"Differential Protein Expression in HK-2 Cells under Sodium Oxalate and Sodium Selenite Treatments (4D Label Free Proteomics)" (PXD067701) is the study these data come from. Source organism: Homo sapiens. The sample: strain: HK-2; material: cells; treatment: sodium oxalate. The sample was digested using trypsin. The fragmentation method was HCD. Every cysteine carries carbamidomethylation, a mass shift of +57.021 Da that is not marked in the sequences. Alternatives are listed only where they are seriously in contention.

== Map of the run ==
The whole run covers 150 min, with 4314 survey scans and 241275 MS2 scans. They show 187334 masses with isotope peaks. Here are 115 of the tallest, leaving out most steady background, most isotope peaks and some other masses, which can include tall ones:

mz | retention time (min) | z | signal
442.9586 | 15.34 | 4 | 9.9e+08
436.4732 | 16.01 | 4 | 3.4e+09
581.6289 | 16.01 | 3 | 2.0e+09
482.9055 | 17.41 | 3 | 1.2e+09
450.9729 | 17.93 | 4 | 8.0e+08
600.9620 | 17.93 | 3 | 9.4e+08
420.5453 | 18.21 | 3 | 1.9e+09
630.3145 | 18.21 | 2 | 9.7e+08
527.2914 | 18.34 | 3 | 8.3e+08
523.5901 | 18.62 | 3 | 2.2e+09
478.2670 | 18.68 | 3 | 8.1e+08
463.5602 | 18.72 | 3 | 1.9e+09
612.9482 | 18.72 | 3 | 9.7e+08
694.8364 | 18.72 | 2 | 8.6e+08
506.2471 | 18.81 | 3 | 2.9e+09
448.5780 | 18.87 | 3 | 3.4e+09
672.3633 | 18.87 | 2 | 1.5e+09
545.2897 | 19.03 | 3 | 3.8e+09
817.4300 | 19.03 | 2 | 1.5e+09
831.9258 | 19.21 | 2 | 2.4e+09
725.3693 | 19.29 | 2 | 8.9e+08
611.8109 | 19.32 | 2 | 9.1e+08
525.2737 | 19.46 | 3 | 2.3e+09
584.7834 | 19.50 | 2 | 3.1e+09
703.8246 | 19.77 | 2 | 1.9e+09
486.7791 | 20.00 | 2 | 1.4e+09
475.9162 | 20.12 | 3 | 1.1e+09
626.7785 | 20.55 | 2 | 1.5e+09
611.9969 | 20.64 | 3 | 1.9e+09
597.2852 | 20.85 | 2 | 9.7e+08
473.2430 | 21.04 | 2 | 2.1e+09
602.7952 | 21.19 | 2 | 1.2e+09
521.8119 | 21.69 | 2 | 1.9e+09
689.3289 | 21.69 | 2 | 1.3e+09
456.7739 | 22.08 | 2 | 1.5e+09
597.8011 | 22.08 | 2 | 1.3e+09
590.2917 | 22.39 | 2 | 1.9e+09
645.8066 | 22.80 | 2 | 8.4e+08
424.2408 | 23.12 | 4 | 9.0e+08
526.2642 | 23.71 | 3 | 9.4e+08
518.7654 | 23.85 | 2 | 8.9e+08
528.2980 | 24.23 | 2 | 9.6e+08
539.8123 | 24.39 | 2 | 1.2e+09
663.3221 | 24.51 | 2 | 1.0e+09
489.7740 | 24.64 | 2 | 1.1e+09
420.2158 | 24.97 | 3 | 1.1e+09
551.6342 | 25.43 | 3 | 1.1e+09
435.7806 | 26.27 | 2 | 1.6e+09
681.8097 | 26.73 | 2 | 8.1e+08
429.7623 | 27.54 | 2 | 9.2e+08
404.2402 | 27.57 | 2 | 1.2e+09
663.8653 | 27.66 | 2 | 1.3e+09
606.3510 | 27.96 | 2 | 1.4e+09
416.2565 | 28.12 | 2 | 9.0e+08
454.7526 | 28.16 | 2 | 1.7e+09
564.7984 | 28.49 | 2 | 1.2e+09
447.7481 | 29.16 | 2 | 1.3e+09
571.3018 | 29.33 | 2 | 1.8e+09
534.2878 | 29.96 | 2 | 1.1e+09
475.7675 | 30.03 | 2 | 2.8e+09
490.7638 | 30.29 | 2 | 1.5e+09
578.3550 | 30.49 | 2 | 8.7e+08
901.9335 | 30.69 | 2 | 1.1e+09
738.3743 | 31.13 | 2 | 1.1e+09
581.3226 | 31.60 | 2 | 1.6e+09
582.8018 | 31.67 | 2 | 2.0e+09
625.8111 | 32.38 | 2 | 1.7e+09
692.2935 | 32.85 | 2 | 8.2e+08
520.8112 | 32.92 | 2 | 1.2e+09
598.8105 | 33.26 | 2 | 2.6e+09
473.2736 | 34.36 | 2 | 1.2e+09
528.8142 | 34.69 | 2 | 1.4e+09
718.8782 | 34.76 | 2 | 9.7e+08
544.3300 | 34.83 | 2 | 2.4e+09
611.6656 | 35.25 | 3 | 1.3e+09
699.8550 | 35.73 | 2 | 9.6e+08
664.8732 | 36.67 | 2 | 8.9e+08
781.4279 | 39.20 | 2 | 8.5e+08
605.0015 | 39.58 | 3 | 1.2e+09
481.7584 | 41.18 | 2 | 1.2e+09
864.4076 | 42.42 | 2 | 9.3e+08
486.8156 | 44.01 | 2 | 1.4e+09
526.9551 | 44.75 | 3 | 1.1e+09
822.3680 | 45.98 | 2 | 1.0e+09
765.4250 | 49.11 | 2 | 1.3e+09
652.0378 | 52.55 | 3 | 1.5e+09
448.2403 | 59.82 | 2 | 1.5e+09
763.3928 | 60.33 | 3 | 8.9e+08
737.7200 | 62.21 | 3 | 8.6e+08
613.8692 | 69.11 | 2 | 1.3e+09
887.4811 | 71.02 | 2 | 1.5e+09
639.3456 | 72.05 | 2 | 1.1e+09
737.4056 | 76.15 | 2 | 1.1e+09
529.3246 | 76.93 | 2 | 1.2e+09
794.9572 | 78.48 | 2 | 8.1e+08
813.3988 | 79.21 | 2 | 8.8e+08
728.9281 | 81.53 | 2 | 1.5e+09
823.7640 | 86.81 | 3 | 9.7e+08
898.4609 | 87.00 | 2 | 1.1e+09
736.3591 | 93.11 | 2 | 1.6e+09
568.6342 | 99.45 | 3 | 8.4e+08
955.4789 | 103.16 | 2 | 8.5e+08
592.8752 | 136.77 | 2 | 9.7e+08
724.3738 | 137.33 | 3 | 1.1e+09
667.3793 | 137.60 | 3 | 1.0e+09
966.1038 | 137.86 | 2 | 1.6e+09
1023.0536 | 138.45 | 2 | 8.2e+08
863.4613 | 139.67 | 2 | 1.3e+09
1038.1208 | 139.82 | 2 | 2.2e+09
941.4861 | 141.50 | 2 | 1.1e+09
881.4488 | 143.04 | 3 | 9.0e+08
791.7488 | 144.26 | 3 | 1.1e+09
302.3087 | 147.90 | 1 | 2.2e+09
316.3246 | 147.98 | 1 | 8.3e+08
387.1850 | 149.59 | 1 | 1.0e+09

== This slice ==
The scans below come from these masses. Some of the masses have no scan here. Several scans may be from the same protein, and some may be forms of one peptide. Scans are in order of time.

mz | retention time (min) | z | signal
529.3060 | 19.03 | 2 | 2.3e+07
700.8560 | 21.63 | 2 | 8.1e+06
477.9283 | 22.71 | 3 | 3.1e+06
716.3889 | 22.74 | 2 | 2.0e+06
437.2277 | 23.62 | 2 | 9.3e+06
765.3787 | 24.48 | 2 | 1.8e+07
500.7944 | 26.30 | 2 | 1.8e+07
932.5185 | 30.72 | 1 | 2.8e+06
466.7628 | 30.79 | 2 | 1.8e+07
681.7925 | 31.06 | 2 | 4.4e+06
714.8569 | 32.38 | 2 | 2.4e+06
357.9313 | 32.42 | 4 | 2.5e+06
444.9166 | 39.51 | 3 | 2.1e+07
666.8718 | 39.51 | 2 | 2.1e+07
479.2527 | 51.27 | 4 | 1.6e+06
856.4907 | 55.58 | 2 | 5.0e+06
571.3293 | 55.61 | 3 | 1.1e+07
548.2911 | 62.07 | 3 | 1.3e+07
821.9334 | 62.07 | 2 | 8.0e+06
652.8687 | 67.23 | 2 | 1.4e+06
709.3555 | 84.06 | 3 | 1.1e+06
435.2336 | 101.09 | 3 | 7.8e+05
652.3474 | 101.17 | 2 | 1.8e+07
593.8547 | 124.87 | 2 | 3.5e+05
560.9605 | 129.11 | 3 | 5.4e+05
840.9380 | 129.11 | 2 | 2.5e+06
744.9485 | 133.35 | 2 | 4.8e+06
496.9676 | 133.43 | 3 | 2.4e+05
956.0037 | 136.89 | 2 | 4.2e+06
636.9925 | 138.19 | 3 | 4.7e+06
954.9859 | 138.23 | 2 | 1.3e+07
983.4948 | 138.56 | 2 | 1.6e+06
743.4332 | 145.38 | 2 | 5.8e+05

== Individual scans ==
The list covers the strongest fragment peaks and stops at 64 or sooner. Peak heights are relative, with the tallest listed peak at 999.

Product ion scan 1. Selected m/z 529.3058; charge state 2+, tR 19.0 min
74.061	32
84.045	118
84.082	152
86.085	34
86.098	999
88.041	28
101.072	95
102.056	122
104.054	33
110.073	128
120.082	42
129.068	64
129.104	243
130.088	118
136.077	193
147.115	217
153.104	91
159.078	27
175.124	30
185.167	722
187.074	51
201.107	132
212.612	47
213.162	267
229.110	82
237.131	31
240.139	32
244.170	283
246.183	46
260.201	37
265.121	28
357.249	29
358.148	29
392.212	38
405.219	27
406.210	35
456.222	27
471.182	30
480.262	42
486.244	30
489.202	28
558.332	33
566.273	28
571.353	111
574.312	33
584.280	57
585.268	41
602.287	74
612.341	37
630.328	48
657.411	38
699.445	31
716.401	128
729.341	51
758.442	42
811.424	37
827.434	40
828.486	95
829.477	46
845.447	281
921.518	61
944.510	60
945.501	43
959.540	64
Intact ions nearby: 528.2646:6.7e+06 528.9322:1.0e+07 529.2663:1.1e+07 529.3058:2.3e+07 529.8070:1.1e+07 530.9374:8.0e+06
Ions assigned: Imm-E-H2O at 84.045, Imm-K-NH3 at 84.082, Imm-L/I at 86.098, Imm-E at 102.056, y1-H2O at 129.104, y1-NH3 at 130.088, y1 at 147.115, int. SA at 159.078, a2 at 185.167, b2 at 213.162, y2 at 244.170, y3 at 357.249, y5 at 558.332, y6-NH3 at 612.341, y7 at 716.401, y8-H2O at 827.434, y8 at 845.447, y9 at 944.510
Best candidate: IVESASNIPK
How sure: 99%

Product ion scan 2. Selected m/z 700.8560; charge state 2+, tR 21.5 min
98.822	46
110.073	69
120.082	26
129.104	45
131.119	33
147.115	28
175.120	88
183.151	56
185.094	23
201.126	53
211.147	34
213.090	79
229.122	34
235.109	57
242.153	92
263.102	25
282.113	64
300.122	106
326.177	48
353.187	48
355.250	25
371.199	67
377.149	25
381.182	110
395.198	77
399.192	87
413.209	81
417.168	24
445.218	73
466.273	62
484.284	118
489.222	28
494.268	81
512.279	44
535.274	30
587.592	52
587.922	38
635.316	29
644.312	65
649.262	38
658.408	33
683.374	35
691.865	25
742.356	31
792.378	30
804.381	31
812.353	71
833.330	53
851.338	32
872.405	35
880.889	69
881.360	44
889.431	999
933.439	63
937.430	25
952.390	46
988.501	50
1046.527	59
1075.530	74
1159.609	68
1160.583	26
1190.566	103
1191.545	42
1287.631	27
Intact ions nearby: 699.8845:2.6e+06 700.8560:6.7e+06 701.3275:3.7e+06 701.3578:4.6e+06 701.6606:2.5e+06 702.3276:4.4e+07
Ions assigned: y1 at 175.120, a2 at 183.151, int. PD-CO at 185.094, int. TV at 201.126, b2 at 211.147, int. PD at 213.090, int. PDS-H2O at 282.113, int. PDS at 300.122, b3 at 326.177, b4-H2O at 395.198, int. PDSV at 399.192, b4 at 413.209, y7 2+ at 445.218, a5 at 484.284, b5-H2O at 494.268, b5 at 512.279, y4 at 535.274, y11 2+ at 644.312, y6 at 792.378, y7-NH3 at 872.405, y7 at 889.431, y8 at 988.501, y9 at 1075.530, y10 at 1190.566
Best candidate: LPDSVPQECTVR
How sure: 99%

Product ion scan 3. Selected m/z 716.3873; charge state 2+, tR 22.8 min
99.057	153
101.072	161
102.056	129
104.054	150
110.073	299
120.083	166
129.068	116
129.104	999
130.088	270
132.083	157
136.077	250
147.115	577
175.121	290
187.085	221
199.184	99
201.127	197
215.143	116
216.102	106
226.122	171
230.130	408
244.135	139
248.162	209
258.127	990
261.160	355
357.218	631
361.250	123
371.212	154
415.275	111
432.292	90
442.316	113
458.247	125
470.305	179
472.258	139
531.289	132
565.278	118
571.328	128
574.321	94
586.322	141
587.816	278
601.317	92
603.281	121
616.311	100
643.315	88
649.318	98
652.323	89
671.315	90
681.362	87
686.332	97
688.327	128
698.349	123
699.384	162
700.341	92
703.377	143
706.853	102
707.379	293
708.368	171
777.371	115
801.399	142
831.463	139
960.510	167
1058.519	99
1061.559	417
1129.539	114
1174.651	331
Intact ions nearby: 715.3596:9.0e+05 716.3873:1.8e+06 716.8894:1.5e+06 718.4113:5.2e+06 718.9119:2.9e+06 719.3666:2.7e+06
Ions assigned: Imm-E at 102.056, y1-H2O at 129.104, y1-NH3 at 130.088, y1 at 147.115, int. LT at 215.143, a2 at 230.130, y2-NH3 at 244.135, b2 at 258.127, y2 at 261.160, y3-NH3 at 357.218, b3 at 371.212, b4 at 472.258, y9 2+ at 531.289, y5 at 574.321, y10 2+ at 587.816, b11 2+ at 643.315, y6-NH3 at 686.332, y6 at 703.377, prec-H2O 2+ at 707.379, y7 at 831.463, y8 at 960.510, b9 at 1058.519, y9 at 1061.559, y10 at 1174.651
Best candidate: AWLTEKEEALNK
How sure: 99%

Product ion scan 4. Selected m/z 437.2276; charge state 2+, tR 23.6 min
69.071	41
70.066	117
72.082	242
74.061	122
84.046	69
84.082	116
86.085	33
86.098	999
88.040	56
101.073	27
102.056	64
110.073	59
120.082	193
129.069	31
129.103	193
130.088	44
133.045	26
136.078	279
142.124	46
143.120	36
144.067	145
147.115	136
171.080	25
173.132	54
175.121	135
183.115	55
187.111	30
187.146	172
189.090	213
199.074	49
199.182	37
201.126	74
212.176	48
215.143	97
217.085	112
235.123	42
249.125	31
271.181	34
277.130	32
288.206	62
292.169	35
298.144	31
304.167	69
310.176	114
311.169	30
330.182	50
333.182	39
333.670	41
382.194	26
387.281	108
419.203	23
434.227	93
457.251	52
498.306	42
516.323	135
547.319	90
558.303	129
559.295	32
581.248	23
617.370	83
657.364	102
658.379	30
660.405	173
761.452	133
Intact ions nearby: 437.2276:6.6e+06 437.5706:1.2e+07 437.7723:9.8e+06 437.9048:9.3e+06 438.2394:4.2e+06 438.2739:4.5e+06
Ions assigned: Imm-V at 72.082, Imm-T at 74.061, Imm-K-NH3 at 84.082, a1 at 88.040, Imm-F at 120.082, y1-H2O at 129.103, y1-NH3 at 130.088, Imm-Y at 136.078, y1 at 147.115, a2 at 189.090, b2-H2O at 199.074, b2 at 217.085, y2-H2O at 292.169, b3-H2O at 298.144, y2 at 310.176, y3 at 457.251, y4 at 558.303, y5 at 657.364
Best candidate: DTVTFYK
How sure: 99%

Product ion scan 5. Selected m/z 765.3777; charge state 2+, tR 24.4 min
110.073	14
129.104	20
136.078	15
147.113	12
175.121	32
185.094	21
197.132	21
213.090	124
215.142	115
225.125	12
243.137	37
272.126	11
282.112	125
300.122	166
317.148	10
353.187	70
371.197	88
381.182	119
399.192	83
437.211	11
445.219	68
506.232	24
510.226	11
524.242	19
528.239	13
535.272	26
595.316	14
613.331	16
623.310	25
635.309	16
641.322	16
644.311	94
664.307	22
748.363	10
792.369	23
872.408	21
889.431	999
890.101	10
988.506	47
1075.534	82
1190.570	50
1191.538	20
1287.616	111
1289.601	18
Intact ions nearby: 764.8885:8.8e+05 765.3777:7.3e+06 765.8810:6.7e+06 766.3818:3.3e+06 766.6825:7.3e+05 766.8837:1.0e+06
Against scan 2, this peptide measures about 129.04 Da heavier. Shared peaks include scan 2's y1, y4, y7, y7 2+, y8, y9, y10 and y11 2+. Shifted by that mass: scan 2's b5 to 641.322 (b6 here).
Ions assigned: y1 at 175.121, int. PD-CO at 185.094, int. VP at 197.132, int. PD at 213.090, a2 at 215.142, b2-H2O at 225.125, b2 at 243.137, int. PDS-H2O at 282.112, int. PDS at 300.122, int. PDSV at 399.192, b4-H2O at 437.211, y7 2+ at 445.219, b5-H2O at 524.242, y4 at 535.272, a6 at 613.331, b6-H2O at 623.310, y11-H2O 2+ at 635.309, b6 at 641.322, y11 2+ at 644.311, y7-NH3 at 872.408, y7 at 889.431, y8 at 988.506, y9 at 1075.534, y10 at 1190.570, y11 at 1287.616
Best candidate: ELPDSVPQECTVR
How sure: 99%

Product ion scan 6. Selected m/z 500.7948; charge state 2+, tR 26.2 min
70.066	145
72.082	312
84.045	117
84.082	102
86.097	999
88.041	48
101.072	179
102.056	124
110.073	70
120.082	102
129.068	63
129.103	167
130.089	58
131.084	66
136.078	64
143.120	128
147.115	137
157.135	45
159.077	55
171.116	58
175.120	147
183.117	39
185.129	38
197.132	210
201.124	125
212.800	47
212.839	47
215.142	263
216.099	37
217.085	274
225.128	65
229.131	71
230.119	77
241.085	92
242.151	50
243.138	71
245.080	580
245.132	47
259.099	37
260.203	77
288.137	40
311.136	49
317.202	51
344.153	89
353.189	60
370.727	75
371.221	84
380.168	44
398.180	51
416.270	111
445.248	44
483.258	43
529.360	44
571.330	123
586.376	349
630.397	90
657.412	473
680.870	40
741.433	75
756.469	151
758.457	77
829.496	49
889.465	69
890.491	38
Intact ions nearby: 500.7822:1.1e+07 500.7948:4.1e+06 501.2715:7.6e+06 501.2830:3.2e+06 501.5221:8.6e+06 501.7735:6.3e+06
Ions assigned: no ion series assigned
Best candidate: no confident match

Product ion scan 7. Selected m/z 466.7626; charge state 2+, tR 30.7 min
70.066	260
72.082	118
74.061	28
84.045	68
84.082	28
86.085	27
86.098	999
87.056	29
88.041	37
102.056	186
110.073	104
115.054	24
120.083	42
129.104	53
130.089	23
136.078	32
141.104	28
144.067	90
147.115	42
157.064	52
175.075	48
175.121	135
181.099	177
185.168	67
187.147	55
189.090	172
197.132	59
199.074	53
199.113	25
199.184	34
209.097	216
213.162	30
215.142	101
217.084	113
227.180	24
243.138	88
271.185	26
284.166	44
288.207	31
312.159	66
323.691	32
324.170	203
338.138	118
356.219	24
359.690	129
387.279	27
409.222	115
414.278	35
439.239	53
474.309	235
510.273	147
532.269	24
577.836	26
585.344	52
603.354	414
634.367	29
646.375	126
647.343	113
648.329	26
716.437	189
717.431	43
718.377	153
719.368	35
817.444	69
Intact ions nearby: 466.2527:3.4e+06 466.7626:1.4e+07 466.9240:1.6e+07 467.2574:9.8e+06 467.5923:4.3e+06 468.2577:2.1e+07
Ions assigned: Imm-V at 72.082, Imm-E-H2O at 84.045, Imm-L/I at 86.098, a1 at 102.056, y1 at 175.121, int. VL-CO at 185.168, a2 at 189.090, b2-H2O at 199.074, int. VL at 213.162, int. LE-CO at 215.142, b2 at 217.084, int. LE at 243.138, y2 at 288.207, b3-H2O at 312.159, y3 at 387.279, y4 at 474.309, y5-H2O at 585.344, y5 at 603.354, y6 at 716.437
Best candidate: ESLESVLR
How sure: 99%

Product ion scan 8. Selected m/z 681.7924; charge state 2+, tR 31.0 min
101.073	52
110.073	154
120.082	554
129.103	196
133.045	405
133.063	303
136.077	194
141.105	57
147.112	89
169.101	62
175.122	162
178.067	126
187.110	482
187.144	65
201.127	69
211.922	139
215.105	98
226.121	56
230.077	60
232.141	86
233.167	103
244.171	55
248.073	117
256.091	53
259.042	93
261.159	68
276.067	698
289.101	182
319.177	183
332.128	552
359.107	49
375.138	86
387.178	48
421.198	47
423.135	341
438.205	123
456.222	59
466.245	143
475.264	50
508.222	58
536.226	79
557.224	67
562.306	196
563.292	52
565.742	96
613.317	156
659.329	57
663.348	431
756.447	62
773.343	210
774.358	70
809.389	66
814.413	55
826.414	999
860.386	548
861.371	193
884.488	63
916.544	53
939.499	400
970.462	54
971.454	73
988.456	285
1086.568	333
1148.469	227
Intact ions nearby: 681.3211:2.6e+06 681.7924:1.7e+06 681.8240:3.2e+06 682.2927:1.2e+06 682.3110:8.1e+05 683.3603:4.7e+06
Ions assigned: Imm-Q at 101.073, Imm-F at 120.082, Imm-C(cam) at 133.045, y1 at 175.122, a2 at 187.110, b2 at 215.105, y2 at 232.141, y3 at 319.177, b3 at 375.138, y6 2+ at 387.178, y4 at 466.245, y9-H2O 2+ at 565.742, y5 at 613.317, y6 at 773.343, y7 at 860.386, y8 at 988.456, y9 at 1148.469
Best candidate: DVCQSCFFSGR
How sure: 99%

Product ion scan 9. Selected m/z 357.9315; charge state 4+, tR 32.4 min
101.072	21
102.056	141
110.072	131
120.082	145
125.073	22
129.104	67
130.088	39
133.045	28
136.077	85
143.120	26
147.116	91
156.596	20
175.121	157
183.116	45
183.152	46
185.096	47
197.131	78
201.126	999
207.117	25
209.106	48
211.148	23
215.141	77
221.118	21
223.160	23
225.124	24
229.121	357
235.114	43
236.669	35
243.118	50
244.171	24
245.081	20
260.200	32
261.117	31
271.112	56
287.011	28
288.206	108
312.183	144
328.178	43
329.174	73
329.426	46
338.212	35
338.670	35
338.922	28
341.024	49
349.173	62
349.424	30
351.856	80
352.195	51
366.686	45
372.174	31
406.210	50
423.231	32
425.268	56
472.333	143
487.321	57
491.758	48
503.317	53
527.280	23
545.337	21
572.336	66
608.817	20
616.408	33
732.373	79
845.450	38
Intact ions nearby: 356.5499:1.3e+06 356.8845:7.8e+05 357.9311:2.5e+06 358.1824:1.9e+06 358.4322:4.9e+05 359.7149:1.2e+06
Ions assigned: Imm-H at 110.072, Imm-F at 120.082, Imm-C(cam) at 133.045, Imm-Y at 136.077, y2 2+ at 156.596, y1 at 175.121, a2 at 185.096, y2 at 312.183, y7 3+ at 328.178, y10 4+ at 329.174, y10 4+ M+1 at 329.426, b6 2+ at 349.173, y8 3+ at 351.856, y5 2+ at 366.686, int. YAH at 372.174, y9 3+ at 406.210, y6 2+ at 423.231, y3 at 425.268, y7 2+ at 491.758, y8 2+ at 527.280, y4 at 572.336, y9 2+ at 608.817, y5 at 732.373, y6 at 845.450
Best candidate: DPYAHICFLHR
How sure: 99%

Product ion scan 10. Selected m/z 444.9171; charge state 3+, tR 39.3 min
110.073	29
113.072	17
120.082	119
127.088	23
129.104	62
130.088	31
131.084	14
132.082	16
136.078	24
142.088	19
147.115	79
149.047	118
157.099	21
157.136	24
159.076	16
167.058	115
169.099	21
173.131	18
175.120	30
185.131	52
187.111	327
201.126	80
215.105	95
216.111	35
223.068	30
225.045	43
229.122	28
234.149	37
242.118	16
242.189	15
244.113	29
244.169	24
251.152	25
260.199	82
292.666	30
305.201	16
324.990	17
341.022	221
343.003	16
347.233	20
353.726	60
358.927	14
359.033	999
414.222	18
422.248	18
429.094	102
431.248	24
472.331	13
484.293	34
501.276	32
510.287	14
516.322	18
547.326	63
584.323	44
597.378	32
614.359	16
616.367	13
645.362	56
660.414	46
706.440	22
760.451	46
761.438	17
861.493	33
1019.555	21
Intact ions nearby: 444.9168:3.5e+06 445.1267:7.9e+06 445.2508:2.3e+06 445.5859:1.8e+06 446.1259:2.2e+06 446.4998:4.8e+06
Ions assigned: Imm-H at 110.073, y1-H2O at 129.104, y1-NH3 at 130.088, Imm-Y at 136.078, y1 at 147.115, a2 at 187.111, b2 at 215.105, b2 M+1 at 216.111, y2 at 234.149, y3 at 347.233, y7-H2O 2+ at 422.248, y7 2+ at 431.248, y4 at 484.293, y9-H2O 2+ at 501.276, y9 2+ at 510.287, y5 at 597.378, y6 at 760.451, y7 at 861.493, y9 at 1019.555
Best candidate: DVVGTTYLHLSK
How sure: 99%

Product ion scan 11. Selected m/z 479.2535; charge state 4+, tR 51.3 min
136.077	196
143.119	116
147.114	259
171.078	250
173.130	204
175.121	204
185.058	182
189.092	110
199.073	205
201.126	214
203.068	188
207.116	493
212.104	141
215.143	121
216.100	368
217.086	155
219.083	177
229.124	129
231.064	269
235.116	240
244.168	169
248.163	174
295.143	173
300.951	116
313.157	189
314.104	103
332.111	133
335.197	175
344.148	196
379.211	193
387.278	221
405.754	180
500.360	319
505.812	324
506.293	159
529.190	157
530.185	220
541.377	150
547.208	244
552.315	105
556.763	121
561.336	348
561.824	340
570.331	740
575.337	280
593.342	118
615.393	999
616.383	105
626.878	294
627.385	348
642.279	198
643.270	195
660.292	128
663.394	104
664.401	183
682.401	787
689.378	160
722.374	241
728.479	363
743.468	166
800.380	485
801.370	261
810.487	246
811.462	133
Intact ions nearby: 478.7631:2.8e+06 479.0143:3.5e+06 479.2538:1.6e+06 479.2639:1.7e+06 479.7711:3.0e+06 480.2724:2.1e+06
Ions assigned: Imm-Y at 136.077, y1 at 175.121, b5 2+ at 344.148, y3 at 379.211, b9 2+ at 556.763, y5 at 575.337, y6 at 689.378, b6 at 800.380
Best candidate: DRDHYIPNTLNPVFGR
How sure: 85%

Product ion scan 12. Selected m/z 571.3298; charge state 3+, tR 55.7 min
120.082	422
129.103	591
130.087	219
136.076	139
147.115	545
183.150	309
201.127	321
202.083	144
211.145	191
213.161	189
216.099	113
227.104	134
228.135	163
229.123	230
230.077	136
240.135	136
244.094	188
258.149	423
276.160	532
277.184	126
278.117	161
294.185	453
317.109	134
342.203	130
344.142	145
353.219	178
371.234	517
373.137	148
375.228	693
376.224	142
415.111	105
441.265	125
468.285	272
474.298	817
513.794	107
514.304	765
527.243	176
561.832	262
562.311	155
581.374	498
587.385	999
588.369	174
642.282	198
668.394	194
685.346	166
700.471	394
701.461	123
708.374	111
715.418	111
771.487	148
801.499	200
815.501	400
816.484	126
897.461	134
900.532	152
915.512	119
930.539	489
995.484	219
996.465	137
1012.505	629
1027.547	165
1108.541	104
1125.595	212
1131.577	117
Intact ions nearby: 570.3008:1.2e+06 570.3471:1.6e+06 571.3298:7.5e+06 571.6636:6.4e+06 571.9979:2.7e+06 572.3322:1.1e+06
Ions assigned: y1-H2O at 129.103, y1-NH3 at 130.087, y1 at 147.115, int. PI-CO at 183.150, int. IS at 201.127, int. SN at 202.083, int. PI at 211.145, int. LV at 213.161, int. EP at 227.104, int. DL at 229.123, y2-H2O at 258.149, y2 at 276.160, b3-H2O at 353.219, b3 at 371.234, y3 at 375.228, b4 at 468.285, y4 at 474.298, b5 at 581.374, y5 at 587.385, int. PISNDD at 642.282, y6 at 700.471, y7 at 815.501, y8 at 930.539, b9-NH3 at 995.484, b9 at 1012.505, y9-NH3 at 1027.547, b10 at 1125.595
Best candidate: KLEPISNDDLLVVEK
How sure: 99%

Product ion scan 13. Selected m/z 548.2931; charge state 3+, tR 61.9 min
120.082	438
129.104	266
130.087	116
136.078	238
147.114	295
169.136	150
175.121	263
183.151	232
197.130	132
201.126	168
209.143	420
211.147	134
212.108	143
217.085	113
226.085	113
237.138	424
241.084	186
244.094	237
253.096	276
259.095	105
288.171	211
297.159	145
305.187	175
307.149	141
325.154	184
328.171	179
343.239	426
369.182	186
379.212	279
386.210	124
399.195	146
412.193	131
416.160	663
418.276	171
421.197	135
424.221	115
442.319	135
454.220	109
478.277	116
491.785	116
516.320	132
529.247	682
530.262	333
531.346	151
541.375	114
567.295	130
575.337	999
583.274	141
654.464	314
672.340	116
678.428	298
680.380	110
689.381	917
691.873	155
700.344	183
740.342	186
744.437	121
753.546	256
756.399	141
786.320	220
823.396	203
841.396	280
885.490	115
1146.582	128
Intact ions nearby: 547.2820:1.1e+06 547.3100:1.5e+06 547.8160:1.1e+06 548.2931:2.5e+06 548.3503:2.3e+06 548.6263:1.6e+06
Relative to scan 11, this peptide measures about 271.13 Da lighter. The peaks in common include that scan's y1, y3, y5 and y6. Moved by the same mass, divided by the ion's charge: that scan's b6 to 529.247 (b4 here), b9 2+ to 421.197 (b7 2+ here).
Ions assigned: Imm-F at 120.082, Imm-Y at 136.078, int. PV-CO at 169.136, y1 at 175.121, int. IP-CO at 183.151, int. PV at 197.130, int. IP at 211.147, b2 at 253.096, y5 2+ at 288.171, y3 at 379.212, b7-H2O 2+ at 412.193, b3 at 416.160, b7 2+ at 421.197, y4 at 478.277, b4 at 529.247, y5 at 575.337, y6 at 689.381, b6 at 740.342, b7 at 841.396, y8-H2O at 885.490
Best candidate: DHYIPNTLNPVFGR
How sure: 99%

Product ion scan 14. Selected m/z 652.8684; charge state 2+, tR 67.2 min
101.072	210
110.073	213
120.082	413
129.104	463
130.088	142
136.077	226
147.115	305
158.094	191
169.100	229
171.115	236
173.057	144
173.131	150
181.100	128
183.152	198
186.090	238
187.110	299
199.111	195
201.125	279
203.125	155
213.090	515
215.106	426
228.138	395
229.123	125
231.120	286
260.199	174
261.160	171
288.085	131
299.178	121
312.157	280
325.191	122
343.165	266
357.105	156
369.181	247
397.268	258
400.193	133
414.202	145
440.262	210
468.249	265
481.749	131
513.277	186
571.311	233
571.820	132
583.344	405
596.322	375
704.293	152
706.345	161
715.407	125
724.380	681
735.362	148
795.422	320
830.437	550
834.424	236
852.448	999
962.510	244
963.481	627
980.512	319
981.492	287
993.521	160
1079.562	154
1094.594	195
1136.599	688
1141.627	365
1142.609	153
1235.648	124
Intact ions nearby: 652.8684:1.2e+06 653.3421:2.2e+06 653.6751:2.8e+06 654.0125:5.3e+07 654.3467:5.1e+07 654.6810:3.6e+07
Ions assigned: y1-H2O at 129.104, y1-NH3 at 130.088, Imm-Y at 136.077, y1 at 147.115, a2 at 183.152, y2 at 261.160, y10 2+ at 596.322, y8 at 993.521, y9 at 1094.594
Best candidate: LPTDYLVEINK
How sure: 70%

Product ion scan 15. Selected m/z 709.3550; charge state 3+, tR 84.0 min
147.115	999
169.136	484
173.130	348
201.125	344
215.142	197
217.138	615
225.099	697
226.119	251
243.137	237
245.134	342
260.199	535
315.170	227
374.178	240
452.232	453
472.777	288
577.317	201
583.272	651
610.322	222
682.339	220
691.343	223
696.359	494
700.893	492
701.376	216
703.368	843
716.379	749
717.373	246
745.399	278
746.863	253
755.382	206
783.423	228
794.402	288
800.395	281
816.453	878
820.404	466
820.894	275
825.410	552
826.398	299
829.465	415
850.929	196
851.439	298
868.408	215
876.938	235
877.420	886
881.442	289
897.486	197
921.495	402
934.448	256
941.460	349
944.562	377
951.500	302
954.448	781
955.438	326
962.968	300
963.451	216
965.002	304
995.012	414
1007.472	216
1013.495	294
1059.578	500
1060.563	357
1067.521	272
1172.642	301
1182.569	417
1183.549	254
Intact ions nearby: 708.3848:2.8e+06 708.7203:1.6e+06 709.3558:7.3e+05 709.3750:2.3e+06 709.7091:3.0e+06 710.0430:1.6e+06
Ions assigned: a2 at 217.138, b2 at 245.134, b3 at 374.178, y13 2+ at 746.863, y14 2+ at 820.404, y15 2+ at 876.938, y8 at 921.495, y16 2+ at 941.460
Best candidate: IMELFDNDQVGKDEFLGR
How sure: 80%

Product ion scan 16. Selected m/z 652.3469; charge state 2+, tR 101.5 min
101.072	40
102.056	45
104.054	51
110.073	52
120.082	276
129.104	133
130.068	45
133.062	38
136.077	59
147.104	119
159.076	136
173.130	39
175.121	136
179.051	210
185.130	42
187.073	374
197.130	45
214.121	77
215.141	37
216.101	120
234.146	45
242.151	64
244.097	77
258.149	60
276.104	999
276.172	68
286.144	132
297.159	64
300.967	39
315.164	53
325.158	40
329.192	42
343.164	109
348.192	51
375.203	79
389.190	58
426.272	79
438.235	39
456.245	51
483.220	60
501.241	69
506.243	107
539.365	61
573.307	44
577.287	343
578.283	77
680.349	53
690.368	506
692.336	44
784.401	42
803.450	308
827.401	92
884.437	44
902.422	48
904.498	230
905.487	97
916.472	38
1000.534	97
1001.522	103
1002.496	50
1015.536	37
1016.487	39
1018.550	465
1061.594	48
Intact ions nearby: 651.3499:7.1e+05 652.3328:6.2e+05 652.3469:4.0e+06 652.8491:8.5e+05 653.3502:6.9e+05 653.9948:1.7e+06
Ions assigned: Imm-E at 102.056, Imm-M at 104.054, a2 at 159.076, y1 at 175.121, int. LA at 185.130, b2 at 187.073, int. TL-H2O at 197.130, int. VN at 214.121, int. TL at 215.141, int. NT at 216.101, a3 at 258.149, b3 at 286.144, y3 at 375.203, b5-H2O at 483.220, b5 at 501.241, y4 at 506.243, y5 at 577.287, y6 at 690.368, y7 at 803.450, y8 at 904.498, y9-H2O at 1000.534, y9-NH3 at 1001.522, y9 at 1018.550
Best candidate: DAVNTLLAMAER
How sure: 99%

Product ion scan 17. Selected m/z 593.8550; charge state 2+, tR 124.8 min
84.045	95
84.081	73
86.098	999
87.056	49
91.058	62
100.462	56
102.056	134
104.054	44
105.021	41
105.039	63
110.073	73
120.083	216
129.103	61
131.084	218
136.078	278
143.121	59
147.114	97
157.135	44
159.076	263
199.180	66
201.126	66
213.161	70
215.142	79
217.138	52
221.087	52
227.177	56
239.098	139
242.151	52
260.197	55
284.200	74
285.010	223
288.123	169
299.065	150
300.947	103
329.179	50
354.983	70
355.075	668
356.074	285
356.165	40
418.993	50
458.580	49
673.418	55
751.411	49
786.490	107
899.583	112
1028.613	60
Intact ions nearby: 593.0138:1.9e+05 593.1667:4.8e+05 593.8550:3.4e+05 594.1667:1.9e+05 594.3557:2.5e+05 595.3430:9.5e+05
Ions assigned: Imm-E-H2O at 84.045, Imm-K-NH3 at 84.081, Imm-L/I at 86.098, Imm-N at 87.056, Imm-E at 102.056, y1-H2O at 129.103, a2 at 131.084, y1 at 147.114, b2 at 159.076, y2 at 260.197, b3 at 288.123, y6 at 786.490, y7 at 899.583, y8 at 1028.613
Best candidate: SAELLNWILK
How sure: 99%

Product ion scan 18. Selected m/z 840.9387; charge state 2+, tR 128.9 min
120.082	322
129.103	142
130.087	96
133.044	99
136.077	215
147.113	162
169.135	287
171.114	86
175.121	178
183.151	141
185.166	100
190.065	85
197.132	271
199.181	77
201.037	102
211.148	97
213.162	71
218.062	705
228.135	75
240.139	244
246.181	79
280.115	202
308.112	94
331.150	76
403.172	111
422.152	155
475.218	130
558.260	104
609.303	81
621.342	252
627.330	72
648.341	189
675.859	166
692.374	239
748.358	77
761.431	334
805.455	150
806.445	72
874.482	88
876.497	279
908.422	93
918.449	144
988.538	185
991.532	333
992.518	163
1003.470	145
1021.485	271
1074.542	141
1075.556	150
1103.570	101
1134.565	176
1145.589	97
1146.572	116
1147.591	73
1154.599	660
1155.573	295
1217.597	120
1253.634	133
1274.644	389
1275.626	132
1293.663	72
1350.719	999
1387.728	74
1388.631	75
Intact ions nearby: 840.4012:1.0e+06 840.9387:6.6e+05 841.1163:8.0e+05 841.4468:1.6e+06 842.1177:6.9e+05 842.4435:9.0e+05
Ions assigned: Imm-F at 120.082, Imm-C(cam) at 133.044, Imm-Y at 136.077, y1 at 175.121, a2 at 190.065, b2 at 218.062, b3 at 331.150, y5 at 621.342, y11 2+ at 627.330, y12 2+ at 675.859, y6 at 692.374, y7 at 805.455, y8 at 876.497, y9 at 991.532, y10 at 1154.599, y11 at 1253.634, y12 at 1350.719
Best candidate: GCLPVYDALAGEFIR
How sure: 99%

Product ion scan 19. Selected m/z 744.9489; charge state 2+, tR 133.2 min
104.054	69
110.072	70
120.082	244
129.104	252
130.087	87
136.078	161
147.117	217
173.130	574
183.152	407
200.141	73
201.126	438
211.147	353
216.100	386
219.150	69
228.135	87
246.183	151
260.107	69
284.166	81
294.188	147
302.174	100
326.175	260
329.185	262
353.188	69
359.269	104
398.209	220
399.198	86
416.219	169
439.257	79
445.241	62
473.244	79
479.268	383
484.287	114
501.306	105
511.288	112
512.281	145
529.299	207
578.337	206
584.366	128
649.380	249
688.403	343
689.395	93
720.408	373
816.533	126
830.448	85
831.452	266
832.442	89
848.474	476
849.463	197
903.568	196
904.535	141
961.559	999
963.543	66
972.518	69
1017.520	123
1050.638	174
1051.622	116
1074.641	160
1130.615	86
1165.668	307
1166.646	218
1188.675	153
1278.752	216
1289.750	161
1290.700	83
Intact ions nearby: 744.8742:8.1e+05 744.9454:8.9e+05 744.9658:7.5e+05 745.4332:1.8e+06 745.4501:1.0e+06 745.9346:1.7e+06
Ions assigned: Imm-F at 120.082, y1-H2O at 129.104, y1-NH3 at 130.087, y1 at 147.117, a2 at 183.152, b2 at 211.147, y2 at 246.183, int. PLD at 326.175, y3 at 359.269, b4 at 439.257, int. PLDF at 473.244, y13 2+ at 688.403, y8 at 816.533, y9 at 903.568, b10 at 1017.520, y10 at 1050.638, b11 at 1130.615, y11 at 1165.668, y12 at 1278.752
Best candidate: IPLDFSSSLGIIVK
How sure: 99%

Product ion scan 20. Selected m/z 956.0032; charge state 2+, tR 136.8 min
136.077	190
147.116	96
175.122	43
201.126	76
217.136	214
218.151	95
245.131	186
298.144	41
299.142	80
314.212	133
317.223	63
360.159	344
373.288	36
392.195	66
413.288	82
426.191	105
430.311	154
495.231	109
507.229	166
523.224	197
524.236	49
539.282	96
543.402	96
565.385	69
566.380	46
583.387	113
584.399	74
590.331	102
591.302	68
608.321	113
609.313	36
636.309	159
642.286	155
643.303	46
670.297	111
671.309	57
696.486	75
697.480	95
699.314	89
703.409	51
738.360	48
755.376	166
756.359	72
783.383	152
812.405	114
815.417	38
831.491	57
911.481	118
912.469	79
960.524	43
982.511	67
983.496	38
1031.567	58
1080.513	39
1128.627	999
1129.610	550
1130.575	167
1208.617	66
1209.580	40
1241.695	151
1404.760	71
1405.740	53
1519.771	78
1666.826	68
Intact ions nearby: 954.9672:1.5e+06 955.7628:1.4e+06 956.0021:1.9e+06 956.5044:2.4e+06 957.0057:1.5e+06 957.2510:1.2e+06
Ions assigned: Imm-Y at 136.077, y1 at 147.116, y2-NH3 at 201.126, a2 at 217.136, y2 at 218.151, b2 at 245.131, int. PAE at 298.144, y3 at 317.223, int. PFD at 360.159, b3 at 392.195, y4-NH3 at 413.288, y4 at 430.311, b4 at 507.229, int. PFDY at 523.224, y5 at 590.331, int. PFDYL at 636.309, b5 at 670.297, y6 at 703.409, b6 at 783.383, y7 at 831.491, y8 at 960.524, y9 at 1031.567, b9 at 1080.513, y10 at 1128.627, y11 at 1241.695, y12 at 1404.760, y13 at 1519.771, y14 at 1666.826
Best candidate: FPFDYLPAEQLCIVAK
How sure: 99%

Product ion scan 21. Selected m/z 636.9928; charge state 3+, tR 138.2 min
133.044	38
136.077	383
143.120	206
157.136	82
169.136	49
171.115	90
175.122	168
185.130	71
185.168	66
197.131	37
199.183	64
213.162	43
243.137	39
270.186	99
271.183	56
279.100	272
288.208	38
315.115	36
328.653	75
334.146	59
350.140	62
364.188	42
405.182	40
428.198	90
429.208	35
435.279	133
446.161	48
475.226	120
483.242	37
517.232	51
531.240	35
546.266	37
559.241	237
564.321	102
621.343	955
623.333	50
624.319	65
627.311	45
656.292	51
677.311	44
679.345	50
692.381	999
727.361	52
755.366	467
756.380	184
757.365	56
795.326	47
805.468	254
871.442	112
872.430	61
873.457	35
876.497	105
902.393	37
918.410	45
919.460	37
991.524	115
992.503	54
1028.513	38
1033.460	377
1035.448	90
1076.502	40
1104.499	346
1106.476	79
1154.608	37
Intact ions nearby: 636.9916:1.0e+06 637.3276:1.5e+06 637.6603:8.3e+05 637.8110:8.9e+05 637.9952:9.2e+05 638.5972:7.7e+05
Against scan 18, the neutral mass is about 228.09 Da heavier. Shared peaks include scan 18's y1, y5, y6, y7, y8, y9 and y10. Moved by the same mass: scan 18's b2 to 446.161 (b4 here), b3 to 559.241 (b5 here).
Ions assigned: Imm-C(cam) at 133.044, Imm-Y at 136.077, int. AL-CO at 157.136, int. PV-CO at 169.136, y1 at 175.122, int. AL at 185.130, int. PV at 197.131, y2-NH3 at 271.183, int. YD at 279.100, y2 at 288.208, int. PGC at 315.115, int. GEF at 334.146, int. YDA at 350.140, int. AGEF at 405.182, int. PGCL at 428.198, y3 at 435.279, b4 at 446.161, int. PVYD at 475.226, b5 at 559.241, y4 at 564.321, y5 at 621.343, b6 at 656.292, y6 at 692.381, b7 at 755.366, y7 at 805.468, y8 at 876.497, y9 at 991.524, b9 at 1033.460, a10 at 1076.502, b10 at 1104.499, y10 at 1154.608
Best candidate: MPGCLPVYDALAGEFIR
How sure: 95%

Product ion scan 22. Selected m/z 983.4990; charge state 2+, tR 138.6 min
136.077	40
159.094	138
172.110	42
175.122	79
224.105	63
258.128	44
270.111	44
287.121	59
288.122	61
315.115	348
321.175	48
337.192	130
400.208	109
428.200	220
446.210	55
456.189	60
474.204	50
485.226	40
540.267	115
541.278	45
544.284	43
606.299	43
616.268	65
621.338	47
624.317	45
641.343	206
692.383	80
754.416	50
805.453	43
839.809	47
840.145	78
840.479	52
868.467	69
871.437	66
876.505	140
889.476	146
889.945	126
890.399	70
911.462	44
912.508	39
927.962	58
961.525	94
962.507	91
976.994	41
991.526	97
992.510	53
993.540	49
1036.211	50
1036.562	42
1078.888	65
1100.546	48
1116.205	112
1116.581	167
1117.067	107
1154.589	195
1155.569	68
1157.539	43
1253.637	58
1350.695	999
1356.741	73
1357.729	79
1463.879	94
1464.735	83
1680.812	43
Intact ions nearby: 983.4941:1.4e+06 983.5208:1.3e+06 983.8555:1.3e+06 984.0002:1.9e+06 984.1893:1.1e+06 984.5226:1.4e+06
Relative to scan 21, this peptide measures about 57.03 Da heavier. Shared peaks include that scan's y1, y5, y6, y7, y8, y9 and y10. Shifted by that mass: that scan's b5 to 616.268 (b6 here).
Ions assigned: Imm-Y at 136.077, y1 at 175.122, a3 at 258.128, int. PGC at 315.115, int. PGCL at 428.200, b6 at 616.268, y5 at 621.338, int. PGCLPV at 624.317, y6 at 692.383, y7 at 805.453, y8 at 876.505, y9 at 991.526, y10 at 1154.589, y11 at 1253.637, y12 at 1350.695, y15 at 1680.812
Best candidate: GMPGCLPVYDALAGEFIR
How sure: 99%

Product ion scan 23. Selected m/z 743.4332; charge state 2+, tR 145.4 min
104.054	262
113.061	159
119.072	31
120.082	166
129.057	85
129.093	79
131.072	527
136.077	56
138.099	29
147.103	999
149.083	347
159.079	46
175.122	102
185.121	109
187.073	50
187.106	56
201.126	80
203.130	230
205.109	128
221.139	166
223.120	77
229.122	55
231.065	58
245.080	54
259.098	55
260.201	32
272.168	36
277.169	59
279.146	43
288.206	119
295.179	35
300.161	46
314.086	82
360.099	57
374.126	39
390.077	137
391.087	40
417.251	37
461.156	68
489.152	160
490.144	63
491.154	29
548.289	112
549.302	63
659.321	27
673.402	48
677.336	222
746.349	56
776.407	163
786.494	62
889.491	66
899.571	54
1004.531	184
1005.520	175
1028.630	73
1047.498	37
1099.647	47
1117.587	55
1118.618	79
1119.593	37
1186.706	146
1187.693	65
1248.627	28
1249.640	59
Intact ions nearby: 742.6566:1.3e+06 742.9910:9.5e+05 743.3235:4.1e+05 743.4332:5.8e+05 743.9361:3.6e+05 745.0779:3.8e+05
Against scan 17, the neutral mass is about 299.16 Da heavier. Recurring here: scan 17's y2, y6, y7 and y8.
Ions assigned: a2 at 159.079, b2 at 187.073, y2 at 260.201, a3 at 272.168, b3 at 300.161, y5 at 673.402, y6 at 786.494, y7 at 899.571, y8 at 1028.630, y9 at 1099.647, y10 at 1186.706
Best candidate: DAISAELLNWILK
How sure: 90%

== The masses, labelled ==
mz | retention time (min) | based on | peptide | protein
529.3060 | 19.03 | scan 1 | IVESASNIPK | MYOF
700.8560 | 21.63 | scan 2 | LPDSVPQECTVR | MYOF
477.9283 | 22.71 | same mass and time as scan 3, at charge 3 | AWLTEKEEALNK | UTRN
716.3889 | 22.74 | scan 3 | AWLTEKEEALNK | UTRN
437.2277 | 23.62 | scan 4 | DTVTFYK | ERP29
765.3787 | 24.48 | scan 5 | ELPDSVPQECTVR | MYOF
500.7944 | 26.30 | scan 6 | not assigned | -
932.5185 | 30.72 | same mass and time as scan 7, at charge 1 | ESLESVLR | UTRN
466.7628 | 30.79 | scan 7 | ESLESVLR | UTRN
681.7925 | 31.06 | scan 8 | DVCQSCFFSGR | UTRN
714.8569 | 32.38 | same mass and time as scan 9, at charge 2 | DPYAHICFLHR | MYOF
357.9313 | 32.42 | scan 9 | DPYAHICFLHR | MYOF
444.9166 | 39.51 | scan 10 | DVVGTTYLHLSK | MYOF
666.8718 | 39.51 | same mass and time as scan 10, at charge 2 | DVVGTTYLHLSK | MYOF
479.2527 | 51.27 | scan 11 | DRDHYIPNTLNPVFGR | MYOF
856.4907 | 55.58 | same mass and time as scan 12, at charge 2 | KLEPISNDDLLVVEK | MYOF
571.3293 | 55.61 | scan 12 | KLEPISNDDLLVVEK | MYOF
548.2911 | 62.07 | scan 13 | DHYIPNTLNPVFGR | MYOF
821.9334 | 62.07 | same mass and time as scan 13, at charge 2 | DHYIPNTLNPVFGR | MYOF
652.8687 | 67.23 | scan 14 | LPTDYLVEINK (uncertain) | UTRN, if the peptide is right
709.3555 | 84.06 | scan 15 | IMELFDNDQVGKDEFLGR (uncertain) | MYOF, if the peptide is right
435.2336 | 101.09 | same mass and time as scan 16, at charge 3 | DAVNTLLAMAER | MYOF
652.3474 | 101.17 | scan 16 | DAVNTLLAMAER | MYOF
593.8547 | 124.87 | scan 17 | SAELLNWILK | UTRN
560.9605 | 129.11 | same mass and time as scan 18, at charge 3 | GCLPVYDALAGEFIR | ERP29
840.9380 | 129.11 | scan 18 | GCLPVYDALAGEFIR | ERP29
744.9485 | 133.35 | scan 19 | IPLDFSSSLGIIVK | MYOF
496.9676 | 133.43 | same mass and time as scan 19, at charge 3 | IPLDFSSSLGIIVK | MYOF
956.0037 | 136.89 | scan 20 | FPFDYLPAEQLCIVAK | MYOF
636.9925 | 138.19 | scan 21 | MPGCLPVYDALAGEFIR | ERP29
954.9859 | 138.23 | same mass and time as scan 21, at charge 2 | MPGCLPVYDALAGEFIR | ERP29
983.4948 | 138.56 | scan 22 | GMPGCLPVYDALAGEFIR | ERP29
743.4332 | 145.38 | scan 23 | DAISAELLNWILK | UTRN

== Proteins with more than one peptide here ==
- Scans 1, 2, 5, 9, 10, 11, 12, 13, 16, 19 and 20: 11 peptides of Myoferlin (MYOF, Q9NZM1). These scans cover residues 5-14, 57-70, 452-463, 553-567, 655-666, 1161-1171, 1544-1556, 1589-1604 and 1850-1865 of its 2061 residues. Scan 15 may belong here too.
- Scans 3, 7, 8, 17 and 23: 5 peptides of Utrophin (UTRN, P46939). These scans cover residues 543-554, 693-705, 1274-1281 and 3092-3102 of its 3433 residues. Scan 14 may belong here too.
- Scans 4, 18, 21 and 22: 4 peptides of Endoplasmic reticulum resident protein 29 (ERP29, P30040). These scans cover residues 42-48 and 153-170 of its 261 residues.